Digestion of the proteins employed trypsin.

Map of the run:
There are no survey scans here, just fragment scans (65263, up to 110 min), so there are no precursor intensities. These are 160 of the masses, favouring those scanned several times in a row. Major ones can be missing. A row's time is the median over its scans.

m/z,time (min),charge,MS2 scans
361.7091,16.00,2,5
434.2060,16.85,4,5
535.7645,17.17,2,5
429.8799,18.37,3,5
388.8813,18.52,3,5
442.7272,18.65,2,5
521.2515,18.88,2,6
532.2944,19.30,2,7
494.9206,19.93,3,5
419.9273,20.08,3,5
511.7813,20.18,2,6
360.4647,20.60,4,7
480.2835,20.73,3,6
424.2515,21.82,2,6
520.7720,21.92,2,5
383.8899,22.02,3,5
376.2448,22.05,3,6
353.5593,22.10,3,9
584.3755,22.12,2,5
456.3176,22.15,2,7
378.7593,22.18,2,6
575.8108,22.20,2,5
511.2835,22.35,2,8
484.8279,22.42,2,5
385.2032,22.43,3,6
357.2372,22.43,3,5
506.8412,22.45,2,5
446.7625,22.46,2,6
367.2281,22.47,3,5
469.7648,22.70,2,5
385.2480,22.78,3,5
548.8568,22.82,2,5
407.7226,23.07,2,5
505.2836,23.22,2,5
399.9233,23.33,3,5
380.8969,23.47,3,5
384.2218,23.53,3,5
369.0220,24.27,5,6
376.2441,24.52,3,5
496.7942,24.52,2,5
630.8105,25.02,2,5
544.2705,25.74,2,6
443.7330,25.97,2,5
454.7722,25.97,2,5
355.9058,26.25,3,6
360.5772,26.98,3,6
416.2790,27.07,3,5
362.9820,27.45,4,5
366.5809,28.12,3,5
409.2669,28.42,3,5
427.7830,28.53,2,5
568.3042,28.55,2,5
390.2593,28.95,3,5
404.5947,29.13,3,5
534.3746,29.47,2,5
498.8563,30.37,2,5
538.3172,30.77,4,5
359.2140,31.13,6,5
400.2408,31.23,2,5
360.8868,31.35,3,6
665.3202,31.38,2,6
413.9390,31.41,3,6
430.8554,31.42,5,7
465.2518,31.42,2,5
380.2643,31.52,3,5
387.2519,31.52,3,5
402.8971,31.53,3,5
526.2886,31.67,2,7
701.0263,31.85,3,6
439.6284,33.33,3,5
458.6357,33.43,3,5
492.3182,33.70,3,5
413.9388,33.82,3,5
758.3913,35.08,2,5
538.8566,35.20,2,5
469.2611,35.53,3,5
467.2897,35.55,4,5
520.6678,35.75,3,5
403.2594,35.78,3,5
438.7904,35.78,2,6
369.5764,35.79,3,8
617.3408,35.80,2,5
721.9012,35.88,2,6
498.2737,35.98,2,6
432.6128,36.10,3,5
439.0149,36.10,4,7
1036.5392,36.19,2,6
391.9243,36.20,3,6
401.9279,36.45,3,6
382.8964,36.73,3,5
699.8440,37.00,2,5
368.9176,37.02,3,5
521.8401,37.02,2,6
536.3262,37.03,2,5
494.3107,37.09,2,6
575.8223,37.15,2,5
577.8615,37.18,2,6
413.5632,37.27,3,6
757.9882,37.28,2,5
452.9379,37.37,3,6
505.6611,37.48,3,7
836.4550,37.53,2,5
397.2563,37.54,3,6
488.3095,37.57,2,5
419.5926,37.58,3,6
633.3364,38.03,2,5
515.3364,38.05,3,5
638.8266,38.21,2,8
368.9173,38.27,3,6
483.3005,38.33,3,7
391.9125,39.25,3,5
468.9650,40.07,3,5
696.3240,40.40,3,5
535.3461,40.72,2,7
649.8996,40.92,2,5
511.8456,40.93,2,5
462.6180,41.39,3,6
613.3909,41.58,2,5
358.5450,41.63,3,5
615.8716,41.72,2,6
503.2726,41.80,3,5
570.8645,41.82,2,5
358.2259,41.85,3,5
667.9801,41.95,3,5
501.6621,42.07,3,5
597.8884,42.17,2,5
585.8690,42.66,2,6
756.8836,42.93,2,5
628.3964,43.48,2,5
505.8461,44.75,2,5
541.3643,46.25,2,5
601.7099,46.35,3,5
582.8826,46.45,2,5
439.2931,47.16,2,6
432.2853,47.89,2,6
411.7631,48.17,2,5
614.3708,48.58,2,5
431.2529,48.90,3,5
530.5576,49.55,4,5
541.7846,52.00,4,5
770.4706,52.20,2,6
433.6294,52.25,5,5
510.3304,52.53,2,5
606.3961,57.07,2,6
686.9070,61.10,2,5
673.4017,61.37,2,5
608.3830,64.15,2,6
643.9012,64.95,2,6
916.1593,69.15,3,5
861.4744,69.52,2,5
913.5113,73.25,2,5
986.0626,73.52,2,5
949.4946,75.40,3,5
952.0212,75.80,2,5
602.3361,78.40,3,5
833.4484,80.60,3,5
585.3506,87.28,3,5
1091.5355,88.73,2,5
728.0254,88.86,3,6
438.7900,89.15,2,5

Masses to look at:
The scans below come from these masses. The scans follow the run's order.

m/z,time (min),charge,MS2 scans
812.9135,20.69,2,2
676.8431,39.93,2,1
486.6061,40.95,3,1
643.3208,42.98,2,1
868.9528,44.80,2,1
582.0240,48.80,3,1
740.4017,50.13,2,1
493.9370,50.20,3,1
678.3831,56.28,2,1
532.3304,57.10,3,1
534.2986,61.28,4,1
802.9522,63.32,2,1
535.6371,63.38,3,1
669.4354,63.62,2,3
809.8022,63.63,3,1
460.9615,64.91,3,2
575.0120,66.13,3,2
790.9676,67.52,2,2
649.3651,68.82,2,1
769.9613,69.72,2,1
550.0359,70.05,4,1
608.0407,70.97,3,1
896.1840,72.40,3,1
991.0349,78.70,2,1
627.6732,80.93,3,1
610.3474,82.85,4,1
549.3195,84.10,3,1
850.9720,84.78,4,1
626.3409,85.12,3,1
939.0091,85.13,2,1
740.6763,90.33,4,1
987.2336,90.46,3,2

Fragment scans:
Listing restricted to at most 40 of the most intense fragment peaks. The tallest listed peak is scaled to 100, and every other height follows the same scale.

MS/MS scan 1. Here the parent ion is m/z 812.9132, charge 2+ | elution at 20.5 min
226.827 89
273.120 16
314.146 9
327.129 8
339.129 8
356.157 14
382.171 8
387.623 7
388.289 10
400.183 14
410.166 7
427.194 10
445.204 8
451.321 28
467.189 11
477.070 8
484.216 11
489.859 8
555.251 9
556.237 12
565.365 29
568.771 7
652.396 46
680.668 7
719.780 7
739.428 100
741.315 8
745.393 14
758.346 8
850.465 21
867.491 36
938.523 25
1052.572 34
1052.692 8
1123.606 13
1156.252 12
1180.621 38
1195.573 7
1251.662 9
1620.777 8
Call: TGNTAGANAQSSNK(+304.21)
Probability: 0.99
What each peak is: 273.120 b3 | 314.146 internal NAQ | 356.157 b4-H2O | 427.194 b5-H2O | 445.204 b5 | 451.321 y1 | 484.216 b6-H2O | 555.251 b7-H2O | 556.237 b7-NH3 | 565.365 y2 | 652.396 y3 | 739.428 y4 | 741.315 b9-NH3 | 758.346 b9 | 850.465 y5-NH3 | 867.491 y5 | 938.523 y6 | 1052.572 y7 | 1123.606 y8 | 1180.621 y9 | 1251.662 y10

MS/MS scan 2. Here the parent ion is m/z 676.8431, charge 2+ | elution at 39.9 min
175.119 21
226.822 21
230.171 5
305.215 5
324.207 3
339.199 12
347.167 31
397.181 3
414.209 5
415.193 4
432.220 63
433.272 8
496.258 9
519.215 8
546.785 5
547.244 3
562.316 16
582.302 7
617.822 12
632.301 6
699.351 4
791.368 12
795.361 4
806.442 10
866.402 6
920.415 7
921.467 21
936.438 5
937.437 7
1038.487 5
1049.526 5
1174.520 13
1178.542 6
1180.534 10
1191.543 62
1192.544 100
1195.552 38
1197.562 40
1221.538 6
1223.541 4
Call: (+304.21)-QEIMDQER
Probability: 0.99
What each peak is: 175.119 y1 | 305.215 cleaved tag | 414.209 y3-H2O | 415.193 y3-NH3 | 432.220 y3 | 433.272 b1 | 547.244 y4 | 562.316 b2 | 791.368 y6 | 806.442 b4 | 920.415 y7 | 921.467 b5 | 1049.526 b6

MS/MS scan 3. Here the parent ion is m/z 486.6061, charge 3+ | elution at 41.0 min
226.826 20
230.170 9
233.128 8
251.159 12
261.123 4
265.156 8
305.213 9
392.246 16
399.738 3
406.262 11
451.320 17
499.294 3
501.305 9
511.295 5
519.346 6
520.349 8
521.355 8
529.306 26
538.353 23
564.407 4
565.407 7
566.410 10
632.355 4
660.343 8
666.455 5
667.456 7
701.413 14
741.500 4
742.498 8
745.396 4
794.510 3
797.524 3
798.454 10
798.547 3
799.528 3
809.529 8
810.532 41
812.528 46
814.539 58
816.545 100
Call: (+304.21)-SHMPYSK(+304.21)
Probability: 0.99
What each peak is: 265.156 b2 2+ | 305.213 cleaved tag | 392.246 b1 | 399.738 y4 2+ | 451.320 y1 | 501.305 a2 | 511.295 b2-H2O | 529.306 b2 | 538.353 y2 | 632.355 a3 | 660.343 b3 | 701.413 y3

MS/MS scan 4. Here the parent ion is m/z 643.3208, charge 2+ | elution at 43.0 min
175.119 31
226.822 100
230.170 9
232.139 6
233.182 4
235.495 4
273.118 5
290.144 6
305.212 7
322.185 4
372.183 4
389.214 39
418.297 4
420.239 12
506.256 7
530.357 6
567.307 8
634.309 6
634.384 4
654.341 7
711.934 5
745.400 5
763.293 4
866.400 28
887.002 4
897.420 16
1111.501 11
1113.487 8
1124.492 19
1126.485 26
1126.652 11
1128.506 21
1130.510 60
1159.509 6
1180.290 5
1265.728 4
Call: (+304.21)-DFSQDVDR
Probability: 0.99
What each peak is: 175.119 y1 | 273.118 y2-NH3 | 290.144 y2 | 305.212 cleaved tag | 372.183 y3-NH3 | 389.214 y3 | 420.239 b1 | 567.307 b2 | 634.309 precursor-H2O 2+ | 654.341 b3 | 866.400 y7 | 897.420 b5 | 1111.501 b7

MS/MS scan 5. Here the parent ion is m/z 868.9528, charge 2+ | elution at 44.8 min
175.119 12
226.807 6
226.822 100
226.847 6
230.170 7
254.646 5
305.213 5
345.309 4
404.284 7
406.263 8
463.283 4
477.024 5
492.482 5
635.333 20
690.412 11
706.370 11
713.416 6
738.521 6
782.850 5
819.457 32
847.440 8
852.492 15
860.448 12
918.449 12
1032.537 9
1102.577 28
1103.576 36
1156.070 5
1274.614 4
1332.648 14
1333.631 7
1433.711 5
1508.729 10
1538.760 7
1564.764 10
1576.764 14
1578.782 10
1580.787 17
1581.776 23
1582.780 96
Call: (+304.21)-TGGDAPDQ(+0.98)TTTIVR
Probability: 0.98
What each peak is: 175.119 y1 | 305.213 cleaved tag | 406.263 b1 | 463.283 b2 | 635.333 b4 | 690.412 y6 | 706.370 b5 | 819.457 y7 | 860.448 precursor-NH3 2+ | 918.449 b7 | 1102.577 y10 | 1103.576 y10 isotope | 1274.614 y12

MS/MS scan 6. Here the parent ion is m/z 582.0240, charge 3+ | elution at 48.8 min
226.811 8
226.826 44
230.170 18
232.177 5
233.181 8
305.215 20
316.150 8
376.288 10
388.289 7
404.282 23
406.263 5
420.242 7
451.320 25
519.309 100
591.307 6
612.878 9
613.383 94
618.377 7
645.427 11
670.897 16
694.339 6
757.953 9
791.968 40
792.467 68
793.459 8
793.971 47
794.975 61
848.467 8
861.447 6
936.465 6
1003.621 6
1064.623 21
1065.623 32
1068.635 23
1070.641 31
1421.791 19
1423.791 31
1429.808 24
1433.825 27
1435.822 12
Call: (+304.21)-VDPNMK(+304.21)K(+304.21)
Probability: 0.98
What each peak is: 305.215 cleaved tag | 376.288 a1 | 404.282 b1 | 451.320 y1 | 519.309 b2 | 613.383 y5 2+ | 670.897 y6 2+ | 861.447 b5

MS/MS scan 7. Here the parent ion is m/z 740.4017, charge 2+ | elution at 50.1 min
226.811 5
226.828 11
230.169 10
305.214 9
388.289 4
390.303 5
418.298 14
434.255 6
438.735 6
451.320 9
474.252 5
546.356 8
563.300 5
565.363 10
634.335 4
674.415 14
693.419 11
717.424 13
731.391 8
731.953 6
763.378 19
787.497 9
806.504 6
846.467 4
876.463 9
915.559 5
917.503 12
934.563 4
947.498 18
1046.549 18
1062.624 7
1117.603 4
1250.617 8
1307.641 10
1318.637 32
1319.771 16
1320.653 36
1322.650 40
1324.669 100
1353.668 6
Call: (+304.21)-EEAELAVASTR
Probability: 0.99
What each peak is: 305.214 cleaved tag | 434.255 b1 | 563.300 b2 | 634.335 b3 | 717.424 y7 | 731.391 precursor-H2O 2+ | 763.378 b4 | 846.467 y8 | 876.463 b5 | 917.503 y9 | 947.498 b6 | 1117.603 b8
Likely also present: (+304.21)-IQQIQNK(+304.21)/2 at m/z 740.46, with 451.320 y1 | 546.356 b2 | 565.363 y2 | 674.415 b3 | 693.419 y3 | 787.497 b4 | 806.504 y4 | 915.559 b5 | 934.563 y5 | 1062.624 y6

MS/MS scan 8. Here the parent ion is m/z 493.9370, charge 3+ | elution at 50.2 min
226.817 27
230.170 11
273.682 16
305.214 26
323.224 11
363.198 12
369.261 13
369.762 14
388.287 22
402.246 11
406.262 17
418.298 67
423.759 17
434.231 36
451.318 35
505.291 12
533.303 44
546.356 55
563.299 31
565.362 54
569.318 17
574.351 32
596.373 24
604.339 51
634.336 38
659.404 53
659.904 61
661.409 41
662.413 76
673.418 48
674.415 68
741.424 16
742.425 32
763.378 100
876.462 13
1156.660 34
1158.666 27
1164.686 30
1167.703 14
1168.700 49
The same neutral mass as scan 7, at another charge and at about the same time. Recurring here: scan 7's b2, b3, b4 and b5.
Call: (+304.21)-EEAELAVASTR
Probability: 0.99
What each peak is: 305.214 cleaved tag | 363.198 y3 | 406.262 a1 | 434.231 y4 | 533.303 y5 | 563.299 b2 | 604.339 y6 | 634.336 b3 | 763.378 b4 | 876.462 b5

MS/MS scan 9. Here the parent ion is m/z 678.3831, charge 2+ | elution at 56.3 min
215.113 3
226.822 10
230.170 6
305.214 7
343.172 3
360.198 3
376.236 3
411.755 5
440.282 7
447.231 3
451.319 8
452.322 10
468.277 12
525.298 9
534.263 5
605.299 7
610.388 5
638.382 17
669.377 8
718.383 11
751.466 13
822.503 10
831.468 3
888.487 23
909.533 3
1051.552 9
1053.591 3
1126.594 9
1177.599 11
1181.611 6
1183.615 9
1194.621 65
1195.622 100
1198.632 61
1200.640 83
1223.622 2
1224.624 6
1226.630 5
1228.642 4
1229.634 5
Call: (+304.21)-YGILASSGAGR
Probability: 0.99
What each peak is: 215.113 y2-NH3 | 305.214 cleaved tag | 343.172 y4-NH3 | 360.198 y4 | 440.282 a1 | 447.231 y5 | 468.277 b1 | 525.298 b2 | 534.263 y6 | 605.299 y7 | 610.388 a3 | 638.382 b3 | 669.377 precursor-H2O 2+ | 718.383 y8 | 751.466 b4 | 822.503 b5 | 831.468 y9 | 888.487 y10 | 909.533 b6 | 1053.591 b8

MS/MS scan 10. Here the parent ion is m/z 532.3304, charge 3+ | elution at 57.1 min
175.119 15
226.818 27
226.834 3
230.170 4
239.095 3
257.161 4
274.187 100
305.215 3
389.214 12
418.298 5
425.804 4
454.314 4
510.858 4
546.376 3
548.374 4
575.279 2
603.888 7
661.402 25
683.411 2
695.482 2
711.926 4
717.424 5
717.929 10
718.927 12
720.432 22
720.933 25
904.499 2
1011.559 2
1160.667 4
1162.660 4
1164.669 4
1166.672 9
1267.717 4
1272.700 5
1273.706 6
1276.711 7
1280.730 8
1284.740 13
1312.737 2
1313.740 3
Call: (+304.21)-LK(+304.21)GIADDVR
Probability: 0.99
What each peak is: 175.119 y1 | 257.161 y2-NH3 | 274.187 y2 | 305.215 cleaved tag | 389.214 y3 | 418.298 b1 | 425.804 b2 2+ | 454.314 b3 2+ | 510.858 b4 2+ | 546.376 b5 2+ | 575.279 y5 | 603.888 b6 2+ | 661.402 b7 2+ | 1160.667 y8-NH3

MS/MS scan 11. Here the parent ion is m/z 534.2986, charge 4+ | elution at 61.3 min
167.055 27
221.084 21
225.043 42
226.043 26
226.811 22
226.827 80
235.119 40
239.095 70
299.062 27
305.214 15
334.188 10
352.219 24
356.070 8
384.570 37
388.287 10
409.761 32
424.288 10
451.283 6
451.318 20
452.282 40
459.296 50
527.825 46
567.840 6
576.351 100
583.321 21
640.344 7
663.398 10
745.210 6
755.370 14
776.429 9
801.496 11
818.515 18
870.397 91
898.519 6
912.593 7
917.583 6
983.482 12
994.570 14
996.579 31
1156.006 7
Call: (+304.21)-FMGDDIPHVPNK(+304.21)R
Probability: 0.99
What each peak is: 235.119 internal PH | 305.214 cleaved tag | 334.188 internal PHV | 352.219 y6 3+ | 384.570 y7 3+ | 409.761 y4 2+ | 424.288 a1 | 452.282 b1 | 459.296 y5 2+ | 527.825 y6 2+ | 567.840 y7-NH3 2+ | 576.351 y7 2+ | 583.321 b2 | 640.344 b3 | 755.370 b4 | 776.429 y11 2+ | 801.496 y4-NH3 | 818.515 y4 | 870.397 b5 | 917.583 y5 | 983.482 b6

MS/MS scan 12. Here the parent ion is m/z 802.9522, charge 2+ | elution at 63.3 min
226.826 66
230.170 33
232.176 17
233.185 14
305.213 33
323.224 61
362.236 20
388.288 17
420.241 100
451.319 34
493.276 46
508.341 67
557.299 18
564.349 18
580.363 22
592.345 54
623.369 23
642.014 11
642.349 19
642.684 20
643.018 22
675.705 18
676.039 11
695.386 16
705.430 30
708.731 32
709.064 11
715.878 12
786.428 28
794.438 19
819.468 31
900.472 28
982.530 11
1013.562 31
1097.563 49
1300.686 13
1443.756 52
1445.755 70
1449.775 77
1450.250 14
Call: (+304.21)-GMVLNYN(+0.98)GK(+304.21)
Probability: 0.99
What each peak is: 305.213 cleaved tag | 362.236 b1 | 451.319 y1 | 493.276 b2 | 508.341 y2 | 564.349 a3 | 592.345 b3 | 623.369 y3 | 705.430 b4 | 786.428 y4 | 794.438 precursor-NH3 2+ | 819.468 b5 | 900.472 y5 | 982.530 b6 | 1013.562 y6 | 1097.563 b7

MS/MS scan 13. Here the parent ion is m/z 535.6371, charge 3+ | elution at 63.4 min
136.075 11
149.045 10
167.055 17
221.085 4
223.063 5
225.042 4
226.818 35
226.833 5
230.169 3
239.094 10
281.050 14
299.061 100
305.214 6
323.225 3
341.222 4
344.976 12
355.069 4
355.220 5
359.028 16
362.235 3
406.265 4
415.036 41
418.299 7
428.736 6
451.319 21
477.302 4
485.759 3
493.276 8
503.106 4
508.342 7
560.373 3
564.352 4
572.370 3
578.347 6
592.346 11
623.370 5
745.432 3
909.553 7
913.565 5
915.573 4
Call: (+304.21)-GMVLNYN(+0.98)GK(+304.21)
Probability: 0.35
What each peak is: 136.075 immonium Y | 305.214 cleaved tag | 362.235 b1 | 451.319 y1 | 493.276 b2 | 508.342 y2 | 564.352 a3 | 592.346 b3 | 623.370 y3

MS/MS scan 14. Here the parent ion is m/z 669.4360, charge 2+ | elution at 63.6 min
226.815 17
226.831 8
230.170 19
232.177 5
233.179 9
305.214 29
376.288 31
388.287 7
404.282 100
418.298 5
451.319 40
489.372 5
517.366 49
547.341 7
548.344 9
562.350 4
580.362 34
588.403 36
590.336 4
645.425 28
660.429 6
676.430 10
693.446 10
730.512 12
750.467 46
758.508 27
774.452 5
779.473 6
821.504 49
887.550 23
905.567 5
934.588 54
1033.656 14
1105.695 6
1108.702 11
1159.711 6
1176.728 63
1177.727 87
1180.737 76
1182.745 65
Call: (+304.21)-VIAGIEK(+304.21)
Probability: 0.50
Lower-ranked matches: (+304.21)-VLAGIEK(+304.21) (prob. 0.50)
The I/L forms fit the peaks equally well.
What each peak is (top candidate): 305.214 cleaved tag | 376.288 a1 | 404.282 b1 | 451.319 y1 | 489.372 a2 | 517.366 b2 | 562.350 y2-H2O | 580.362 y2 | 588.403 b3 | 645.425 b4 | 660.429 precursor-H2O 2+ | 693.446 y3 | 730.512 a5 | 750.467 y4 | 758.508 b5 | 821.504 y5 | 887.550 b6 | 934.588 y6

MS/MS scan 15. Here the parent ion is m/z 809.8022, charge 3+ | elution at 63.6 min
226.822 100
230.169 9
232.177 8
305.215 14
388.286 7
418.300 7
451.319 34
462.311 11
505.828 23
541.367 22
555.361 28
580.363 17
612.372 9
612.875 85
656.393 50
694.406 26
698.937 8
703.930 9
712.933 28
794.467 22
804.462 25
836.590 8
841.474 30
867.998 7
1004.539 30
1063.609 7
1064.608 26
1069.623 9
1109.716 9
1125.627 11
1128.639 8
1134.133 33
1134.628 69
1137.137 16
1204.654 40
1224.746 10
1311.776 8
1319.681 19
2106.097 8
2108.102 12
Call: (+304.21)-K(+304.21)VSSVNSIYFNEK(+304.21)
Probability: 0.90
What each peak is: 305.215 cleaved tag | 451.319 y1 | 462.311 b3 2+ | 505.828 b4 2+ | 555.361 b5 2+ | 580.363 y2 | 694.406 y3 | 703.930 b8-NH3 2+ | 836.590 b2 | 841.474 y4 | 1004.539 y5 | 1109.716 b5 | 1204.654 y7

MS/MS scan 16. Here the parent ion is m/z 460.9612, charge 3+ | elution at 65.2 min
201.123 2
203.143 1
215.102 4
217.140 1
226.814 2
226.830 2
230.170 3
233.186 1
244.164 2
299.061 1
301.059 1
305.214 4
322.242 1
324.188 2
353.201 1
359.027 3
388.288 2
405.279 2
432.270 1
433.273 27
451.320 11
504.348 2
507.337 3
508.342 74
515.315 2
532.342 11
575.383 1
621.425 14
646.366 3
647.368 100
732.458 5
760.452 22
Call: (+304.21)-QVDILGK(+304.21)
Probability: 0.95
What each peak is: 215.102 internal VD | 305.214 cleaved tag | 405.279 a1 | 433.273 b1 | 451.320 y1 | 504.348 a2 | 508.342 y2 | 515.315 b2-NH3 | 532.342 b2 | 621.425 y3 | 647.368 b3 | 732.458 a4 | 760.452 b4

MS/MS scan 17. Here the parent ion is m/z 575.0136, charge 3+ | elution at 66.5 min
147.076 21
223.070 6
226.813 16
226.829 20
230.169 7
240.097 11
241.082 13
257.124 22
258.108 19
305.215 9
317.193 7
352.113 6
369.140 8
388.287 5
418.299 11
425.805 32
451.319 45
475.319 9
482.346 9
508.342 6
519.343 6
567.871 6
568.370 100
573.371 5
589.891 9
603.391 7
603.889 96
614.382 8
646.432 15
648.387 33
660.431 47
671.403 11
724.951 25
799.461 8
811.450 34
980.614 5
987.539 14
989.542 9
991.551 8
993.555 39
Call: (+304.21)-IK(+304.21)IGDALEQQ
Probability: 0.99
What each peak is: 147.076 y1 | 257.124 y2-H2O | 258.108 y2-NH3 | 305.215 cleaved tag | 418.299 b1 | 425.805 b2 2+ | 482.346 b3 2+ | 568.370 b5 2+ | 603.889 b6 2+ | 660.431 b7 2+ | 724.951 b8 2+

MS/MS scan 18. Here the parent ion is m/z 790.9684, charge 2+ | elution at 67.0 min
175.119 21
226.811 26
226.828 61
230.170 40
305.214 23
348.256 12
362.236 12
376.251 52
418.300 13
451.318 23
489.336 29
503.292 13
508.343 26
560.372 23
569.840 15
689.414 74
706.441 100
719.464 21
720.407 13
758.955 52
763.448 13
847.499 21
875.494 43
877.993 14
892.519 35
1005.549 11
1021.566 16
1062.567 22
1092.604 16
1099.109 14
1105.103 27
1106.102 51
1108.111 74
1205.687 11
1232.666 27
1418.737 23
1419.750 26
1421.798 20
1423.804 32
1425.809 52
Call: (+304.21)-AIAEWPTGK(+304.21)
Probability: 0.99
What each peak is: 305.214 cleaved tag | 348.256 a1 | 376.251 b1 | 451.318 y1 | 489.336 b2 | 508.343 y2 | 560.372 b3 | 689.414 b4 | 706.441 y4 | 847.499 a5 | 875.494 b5 | 892.519 y5 | 1021.566 y6 | 1092.604 y7 | 1205.687 y8

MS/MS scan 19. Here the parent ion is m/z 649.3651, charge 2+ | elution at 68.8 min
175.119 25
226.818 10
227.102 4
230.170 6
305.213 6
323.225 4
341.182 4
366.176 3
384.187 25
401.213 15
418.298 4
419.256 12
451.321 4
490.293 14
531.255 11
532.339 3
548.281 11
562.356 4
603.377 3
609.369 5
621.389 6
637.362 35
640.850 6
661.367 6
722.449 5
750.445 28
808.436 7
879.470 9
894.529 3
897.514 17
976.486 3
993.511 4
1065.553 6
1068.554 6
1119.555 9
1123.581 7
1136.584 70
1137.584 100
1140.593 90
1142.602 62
Call: (+304.21)-NAFIFPER
Probability: 0.99
What each peak is: 175.119 y1 | 305.213 cleaved tag | 384.187 y3-NH3 | 401.213 y3 | 419.256 b1 | 490.293 b2 | 531.255 y4-NH3 | 548.281 y4 | 609.369 a3 | 637.362 b3 | 640.850 precursor-NH3 2+ | 661.367 y5 | 722.449 a4 | 750.445 b4 | 808.436 y6 | 879.470 y7 | 897.514 b5

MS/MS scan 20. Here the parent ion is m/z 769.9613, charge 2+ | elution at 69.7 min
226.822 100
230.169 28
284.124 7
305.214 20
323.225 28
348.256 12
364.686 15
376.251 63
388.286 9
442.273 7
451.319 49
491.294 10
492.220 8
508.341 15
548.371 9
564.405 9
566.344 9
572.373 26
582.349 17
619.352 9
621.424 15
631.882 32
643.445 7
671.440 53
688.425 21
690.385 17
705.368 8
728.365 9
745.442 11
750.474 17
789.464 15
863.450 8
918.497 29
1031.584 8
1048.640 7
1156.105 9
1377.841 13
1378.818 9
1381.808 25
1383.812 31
Call: (+304.21)-WQAVEIGK(+304.21)
Probability: 0.99
What each peak is: 305.214 cleaved tag | 451.319 y1 | 491.294 b1 | 508.341 y2 | 619.352 b2 | 621.424 y3 | 690.385 b3 | 750.474 y4 | 789.464 b4 | 918.497 b5 | 1031.584 b6 | 1048.640 y7

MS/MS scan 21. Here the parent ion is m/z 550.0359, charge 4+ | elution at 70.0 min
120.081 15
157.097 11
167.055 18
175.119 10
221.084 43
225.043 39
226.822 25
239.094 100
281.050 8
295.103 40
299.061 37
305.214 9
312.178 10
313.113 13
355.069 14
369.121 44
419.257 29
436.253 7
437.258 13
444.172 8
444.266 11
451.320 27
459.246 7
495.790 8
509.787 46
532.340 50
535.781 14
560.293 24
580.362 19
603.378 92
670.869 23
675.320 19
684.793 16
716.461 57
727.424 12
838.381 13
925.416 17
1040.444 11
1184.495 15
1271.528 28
Call: (+304.21)-NLALLPSGSDSYDTFHR
Probability: 0.99
What each peak is: 120.081 immonium F | 175.119 y1 | 305.214 cleaved tag | 312.178 y2 | 419.257 b1 | 444.172 internal PSGSD | 459.246 y3 | 532.340 b2 | 560.293 y4 | 603.378 b3 | 675.320 y5 | 684.793 y12 2+ | 716.461 b4 | 838.381 y6 | 925.416 y7 | 1040.444 y8 | 1184.495 y10 | 1271.528 y11

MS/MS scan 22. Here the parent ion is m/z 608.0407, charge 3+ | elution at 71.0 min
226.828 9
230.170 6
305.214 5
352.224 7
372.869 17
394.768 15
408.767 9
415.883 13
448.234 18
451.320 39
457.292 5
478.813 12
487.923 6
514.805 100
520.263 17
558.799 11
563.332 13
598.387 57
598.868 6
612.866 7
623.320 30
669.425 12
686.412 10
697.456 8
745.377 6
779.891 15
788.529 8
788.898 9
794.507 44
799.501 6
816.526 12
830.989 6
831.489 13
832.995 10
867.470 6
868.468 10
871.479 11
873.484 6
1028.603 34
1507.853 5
Call: (+304.21)-REIIPDPVFK(+304.21)
Probability: 0.99
What each peak is: 305.214 cleaved tag | 352.224 b3 2+ | 408.767 b4 2+ | 451.320 y1 | 457.292 b5 2+ | 514.805 b6 2+ | 563.332 b7 2+ | 598.387 y2 | 612.866 b8 2+ | 697.456 y3 | 788.529 a4 | 794.507 y4 | 799.501 b4-NH3 | 816.526 b4 | 1028.603 b6

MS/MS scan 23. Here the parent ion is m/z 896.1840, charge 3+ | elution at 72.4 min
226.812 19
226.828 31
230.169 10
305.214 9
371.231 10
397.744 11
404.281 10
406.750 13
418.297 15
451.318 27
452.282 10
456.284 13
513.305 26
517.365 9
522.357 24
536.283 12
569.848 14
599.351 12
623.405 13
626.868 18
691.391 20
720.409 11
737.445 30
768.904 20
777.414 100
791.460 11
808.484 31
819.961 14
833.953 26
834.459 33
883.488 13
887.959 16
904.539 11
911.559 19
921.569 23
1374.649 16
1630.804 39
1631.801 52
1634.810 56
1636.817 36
Call: (+304.21)-VIHSAVGGINEGDIVLANTAK(+304.21)
Probability: 0.99
What each peak is: 305.214 cleaved tag | 371.231 b4 2+ | 397.744 b5-H2O 2+ | 404.281 b1 | 406.750 b5 2+ | 451.318 y1 | 452.282 y6-H2O 2+ | 456.284 b6 2+ | 513.305 b8 2+ | 517.365 b2 | 522.357 y2 | 569.848 b9 2+ | 623.405 y3 | 626.868 b10 2+ | 691.391 b11 2+ | 737.445 y4 | 768.904 b13-NH3 2+ | 777.414 b13 2+ | 791.460 y5-NH3 | 808.484 y5 | 833.953 b14 2+ | 834.459 b14 2+ isotope | 883.488 b15 2+ | 904.539 y6-NH3 | 911.559 b6 | 921.569 y6

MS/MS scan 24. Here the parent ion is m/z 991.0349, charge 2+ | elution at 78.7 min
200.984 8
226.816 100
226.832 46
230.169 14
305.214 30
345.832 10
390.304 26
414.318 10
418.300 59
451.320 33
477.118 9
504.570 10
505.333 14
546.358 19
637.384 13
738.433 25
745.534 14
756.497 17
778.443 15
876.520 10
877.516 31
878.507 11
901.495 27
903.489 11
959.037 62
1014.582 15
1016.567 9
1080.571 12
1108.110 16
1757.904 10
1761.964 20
Call: (+304.21)-ISWM(+15.99)EIYTGEK(+304.21)
Probability: 0.99
What each peak is: 305.214 cleaved tag | 390.304 a1 | 418.300 b1 | 451.320 y1 | 505.333 b2 | 637.384 y3 | 738.433 y4 | 901.495 y5 | 903.489 b5-CH4SO | 959.037 precursor-CH4SO 2+ | 1014.582 y6 | 1016.567 b6-CH4SO | 1080.571 b6

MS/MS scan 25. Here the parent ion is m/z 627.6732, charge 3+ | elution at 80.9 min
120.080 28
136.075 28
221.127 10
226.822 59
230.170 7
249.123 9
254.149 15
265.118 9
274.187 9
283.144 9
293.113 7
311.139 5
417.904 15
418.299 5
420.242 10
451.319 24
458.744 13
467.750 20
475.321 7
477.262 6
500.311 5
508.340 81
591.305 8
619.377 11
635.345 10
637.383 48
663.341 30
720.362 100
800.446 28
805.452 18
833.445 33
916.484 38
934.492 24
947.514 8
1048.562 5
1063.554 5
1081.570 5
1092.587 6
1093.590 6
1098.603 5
Call: (+304.21)-DGWGITFYEGK(+304.21)
Probability: 0.99
What each peak is: 120.080 immonium F | 136.075 immonium Y | 221.127 internal TF-CO | 249.123 internal TF | 265.118 internal YE-CO | 283.144 internal FY-CO | 293.113 internal YE | 311.139 internal FY | 420.242 b1 | 451.319 y1 | 477.262 b2 | 508.340 y2 | 619.377 y3-H2O | 635.345 a3 | 637.383 y3 | 663.341 b3 | 720.362 b4 | 800.446 y4 | 805.452 a5 | 833.445 b5 | 916.484 b6-H2O | 934.492 b6 | 947.514 y5 | 1048.562 y6 | 1063.554 b7-H2O | 1081.570 b7

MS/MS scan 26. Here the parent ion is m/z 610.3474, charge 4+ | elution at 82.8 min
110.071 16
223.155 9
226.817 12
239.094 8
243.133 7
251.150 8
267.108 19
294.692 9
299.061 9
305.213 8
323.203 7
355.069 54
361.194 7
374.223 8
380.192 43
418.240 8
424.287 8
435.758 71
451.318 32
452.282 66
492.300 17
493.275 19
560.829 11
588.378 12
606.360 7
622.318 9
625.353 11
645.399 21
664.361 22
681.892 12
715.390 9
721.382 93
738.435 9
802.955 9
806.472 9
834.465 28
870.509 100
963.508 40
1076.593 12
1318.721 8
Call: (+304.21)-FPDGLELIEHIPQGHK(+304.21)
Probability: 0.99
What each peak is: 110.071 immonium H | 223.155 internal HI-CO | 243.133 internal LE | 251.150 internal HI | 267.108 internal EH | 294.692 y2 2+ | 305.213 cleaved tag | 323.203 y3 2+ | 374.223 y7 3+ | 380.192 internal IEH | 424.287 a1 | 435.758 y5 2+ | 451.318 y1 | 452.282 b1 | 492.300 y6 2+ | 493.275 internal LIEH | 560.829 y7 2+ | 588.378 y2 | 625.353 y8 2+ | 645.399 y3 | 664.361 b3 | 681.892 y9 2+ | 721.382 b4 | 738.435 y10 2+ | 802.955 y11 2+ | 806.472 a5 | 834.465 b5 | 870.509 y5 | 963.508 b6 | 1076.593 b7 | 1318.721 b9

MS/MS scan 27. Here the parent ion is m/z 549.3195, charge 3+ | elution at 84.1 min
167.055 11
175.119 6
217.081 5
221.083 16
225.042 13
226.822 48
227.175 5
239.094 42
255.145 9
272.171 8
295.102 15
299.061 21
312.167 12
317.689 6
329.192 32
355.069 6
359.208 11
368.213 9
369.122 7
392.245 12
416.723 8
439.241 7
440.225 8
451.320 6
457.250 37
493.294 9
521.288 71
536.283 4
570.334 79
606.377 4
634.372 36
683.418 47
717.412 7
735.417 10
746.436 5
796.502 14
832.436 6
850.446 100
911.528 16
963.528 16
Call: (+304.21)-SELTDLLLQGPR
Probability: 0.99
What each peak is: 175.119 y1 | 217.081 internal TD | 227.175 internal LL | 255.145 y2-NH3 | 272.171 y2 | 312.167 y3-NH3 | 329.192 y3 | 392.245 b1 | 439.241 y4-H2O | 440.225 y4-NH3 | 457.250 y4 | 493.294 a2 | 521.288 b2 | 570.334 y5 | 606.377 a3 | 634.372 b3 | 683.418 y6 | 717.412 b4-H2O | 735.417 b4 | 796.502 y7 | 832.436 b5-H2O | 850.446 b5 | 911.528 y8 | 963.528 b6

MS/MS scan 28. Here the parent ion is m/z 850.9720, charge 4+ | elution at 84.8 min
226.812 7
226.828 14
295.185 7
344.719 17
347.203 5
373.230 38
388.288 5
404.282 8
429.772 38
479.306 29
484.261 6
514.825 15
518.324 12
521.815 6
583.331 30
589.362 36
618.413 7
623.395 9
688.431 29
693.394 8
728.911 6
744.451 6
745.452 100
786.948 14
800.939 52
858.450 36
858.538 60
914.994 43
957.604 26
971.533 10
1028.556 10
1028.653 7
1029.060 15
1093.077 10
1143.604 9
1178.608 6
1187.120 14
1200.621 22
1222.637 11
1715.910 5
Call: (+304.21)-VNAVGLVASTENLIN(+0.98)GSATK(+304.21)PGDVHTAR
Probability: 0.99
What each peak is: 347.203 y3 | 404.282 b1 | 484.261 y4 | 518.324 b2 | 583.331 y5 | 589.362 b3 | 688.431 b4 | 693.394 y10 2+ | 728.911 y11 2+ | 745.452 b5 | 800.939 y13 2+ | 858.450 y14 2+ | 858.538 b6 | 914.994 y15 2+ | 957.604 b7 | 971.533 y16 2+ | 1028.556 y17 2+ | 1029.060 y17 2+ isotope | 1093.077 y18 2+ | 1143.604 y19 2+ | 1178.608 y20-NH3 2+ | 1187.120 y20 2+ | 1222.637 y21 2+ | 1715.910 y14

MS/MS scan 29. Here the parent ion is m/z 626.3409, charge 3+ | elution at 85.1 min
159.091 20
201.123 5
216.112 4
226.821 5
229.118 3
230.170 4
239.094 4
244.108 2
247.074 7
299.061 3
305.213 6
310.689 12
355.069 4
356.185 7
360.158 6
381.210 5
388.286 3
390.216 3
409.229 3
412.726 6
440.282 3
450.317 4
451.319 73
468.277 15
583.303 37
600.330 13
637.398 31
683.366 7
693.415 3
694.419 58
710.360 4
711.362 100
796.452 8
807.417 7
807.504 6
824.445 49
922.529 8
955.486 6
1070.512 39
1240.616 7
Call: (+304.21)-YDQLMDLGWK(+304.21)
Probability: 0.99
What each peak is: 159.091 immonium W | 201.123 internal DL-CO | 216.112 internal GW-CO | 229.118 internal DL | 244.108 internal GW | 247.074 internal MD | 305.213 cleaved tag | 310.689 y2-NH3 2+ | 360.158 internal LMD | 440.282 a1 | 451.319 y1 | 468.277 b1 | 583.303 b2 | 637.398 y2 | 683.366 a3 | 694.419 y3 | 711.362 b3 | 796.452 a4 | 807.417 b4-NH3 | 807.504 y4 | 824.445 b4 | 922.529 y5 | 955.486 b5 | 1070.512 b6 | 1240.616 b8

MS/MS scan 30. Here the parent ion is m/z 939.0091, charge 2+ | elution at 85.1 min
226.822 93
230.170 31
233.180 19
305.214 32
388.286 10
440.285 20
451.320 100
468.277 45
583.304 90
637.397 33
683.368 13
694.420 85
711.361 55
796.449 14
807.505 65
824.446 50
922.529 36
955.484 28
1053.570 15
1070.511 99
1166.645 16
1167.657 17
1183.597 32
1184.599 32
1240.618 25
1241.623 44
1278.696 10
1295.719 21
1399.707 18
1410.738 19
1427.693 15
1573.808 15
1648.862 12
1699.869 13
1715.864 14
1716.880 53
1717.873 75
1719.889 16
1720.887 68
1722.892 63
The same neutral mass as scan 29, at another charge and at about the same time. Shared peaks include that scan's b5, b6, b8, y1, y2, y3, y4 and y5.
Call: (+304.21)-YDQLMDLGWK(+304.21)
Probability: 0.99
What each peak is: 305.214 cleaved tag | 440.285 a1 | 451.320 y1 | 468.277 b1 | 583.304 b2 | 637.397 y2 | 683.368 a3 | 694.420 y3 | 711.361 b3 | 796.449 a4 | 807.505 y4 | 824.446 b4 | 922.529 y5 | 955.484 b5 | 1053.570 y6 | 1070.511 b6 | 1166.645 y7 | 1167.657 y7 isotope | 1183.597 b7 | 1184.599 b7 isotope | 1240.618 b8

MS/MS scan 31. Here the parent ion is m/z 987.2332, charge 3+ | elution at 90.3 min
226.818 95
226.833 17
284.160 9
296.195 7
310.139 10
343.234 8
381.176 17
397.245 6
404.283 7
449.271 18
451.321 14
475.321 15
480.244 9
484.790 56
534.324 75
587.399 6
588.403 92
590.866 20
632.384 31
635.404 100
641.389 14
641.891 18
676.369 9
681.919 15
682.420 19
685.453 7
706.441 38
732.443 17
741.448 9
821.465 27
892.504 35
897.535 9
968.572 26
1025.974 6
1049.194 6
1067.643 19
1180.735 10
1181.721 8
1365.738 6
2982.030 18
Call: (+304.21)-VALPPDAVLTVTLSDASLADAPSK(+304.21)
Probability: 0.99
What each peak is: 310.139 internal PPD | 381.176 internal PPDA | 404.283 b1 | 451.321 y1 | 475.321 b2 | 480.244 internal PPDAV | 588.403 b3 | 635.404 y3 | 685.453 b4 | 706.441 y4 | 821.465 y5 | 892.504 y6 | 897.535 b6 | 968.572 b7 | 1067.643 b8 | 1180.735 b9

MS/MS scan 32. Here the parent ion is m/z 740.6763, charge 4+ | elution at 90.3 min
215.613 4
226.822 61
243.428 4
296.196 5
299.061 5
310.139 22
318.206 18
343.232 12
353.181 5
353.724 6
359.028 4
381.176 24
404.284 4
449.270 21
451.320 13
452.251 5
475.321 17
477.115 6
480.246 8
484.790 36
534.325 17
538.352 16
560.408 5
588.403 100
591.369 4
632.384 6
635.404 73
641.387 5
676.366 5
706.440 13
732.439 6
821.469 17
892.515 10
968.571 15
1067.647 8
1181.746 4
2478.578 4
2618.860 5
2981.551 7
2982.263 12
Same neutral mass as scan 31, at another charge and at about the same time. The peaks in common include scan 31's b2, b3, b7, b8, y1, y3, y4 and y5.
Call: (+304.21)-VALPPDAVLTVTLSDASLADAPSK(+304.21)
Probability: 0.90
What each peak is: 310.139 internal PPD | 318.206 y3 2+ | 353.724 y4 2+ | 381.176 internal PPDA | 404.284 b1 | 451.320 y1 | 475.321 b2 | 480.246 internal PPDAV | 538.352 y2 | 560.408 a3 | 588.403 b3 | 635.404 y3 | 706.440 y4 | 821.469 y5 | 968.571 b7 | 1067.647 b8

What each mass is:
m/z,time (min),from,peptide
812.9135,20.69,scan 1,TGNTAGANAQSSNK(+304.21)
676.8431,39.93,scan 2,(+304.21)-QEIMDQER
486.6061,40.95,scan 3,(+304.21)-SHMPYSK(+304.21)
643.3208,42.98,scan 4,(+304.21)-DFSQDVDR
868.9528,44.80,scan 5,(+304.21)-TGGDAPDQ(+0.98)TTTIVR
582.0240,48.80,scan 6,(+304.21)-VDPNMK(+304.21)K(+304.21)
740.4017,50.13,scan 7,(+304.21)-EEAELAVASTR
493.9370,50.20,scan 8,(+304.21)-EEAELAVASTR
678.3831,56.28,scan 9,(+304.21)-YGILASSGAGR
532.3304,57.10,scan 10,(+304.21)-LK(+304.21)GIADDVR
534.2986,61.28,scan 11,(+304.21)-FMGDDIPHVPNK(+304.21)R
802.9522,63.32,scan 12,(+304.21)-GMVLNYN(+0.98)GK(+304.21)
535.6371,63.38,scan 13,(+304.21)-GMVLNYN(+0.98)GK(+304.21) (only a guess)
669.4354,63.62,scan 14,(+304.21)-VIAGIEK(+304.21) (I or L uncertain)
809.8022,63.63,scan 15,(+304.21)-K(+304.21)VSSVNSIYFNEK(+304.21)
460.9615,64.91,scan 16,(+304.21)-QVDILGK(+304.21)
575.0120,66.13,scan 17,(+304.21)-IK(+304.21)IGDALEQQ
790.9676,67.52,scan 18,(+304.21)-AIAEWPTGK(+304.21)
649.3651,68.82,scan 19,(+304.21)-NAFIFPER
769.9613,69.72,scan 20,(+304.21)-WQAVEIGK(+304.21)
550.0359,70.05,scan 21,(+304.21)-NLALLPSGSDSYDTFHR
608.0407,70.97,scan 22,(+304.21)-REIIPDPVFK(+304.21)
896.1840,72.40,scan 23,(+304.21)-VIHSAVGGINEGDIVLANTAK(+304.21)
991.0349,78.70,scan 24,(+304.21)-ISWM(+15.99)EIYTGEK(+304.21)
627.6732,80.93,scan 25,(+304.21)-DGWGITFYEGK(+304.21)
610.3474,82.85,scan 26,(+304.21)-FPDGLELIEHIPQGHK(+304.21)
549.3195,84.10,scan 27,(+304.21)-SELTDLLLQGPR
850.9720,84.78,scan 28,(+304.21)-VNAVGLVASTENLIN(+0.98)GSATK(+304.21)PGDVHTAR
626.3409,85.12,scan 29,(+304.21)-YDQLMDLGWK(+304.21)
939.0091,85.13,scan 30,(+304.21)-YDQLMDLGWK(+304.21)
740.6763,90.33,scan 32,(+304.21)-VALPPDAVLTVTLSDASLADAPSK(+304.21)
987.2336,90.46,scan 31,(+304.21)-VALPPDAVLTVTLSDASLADAPSK(+304.21)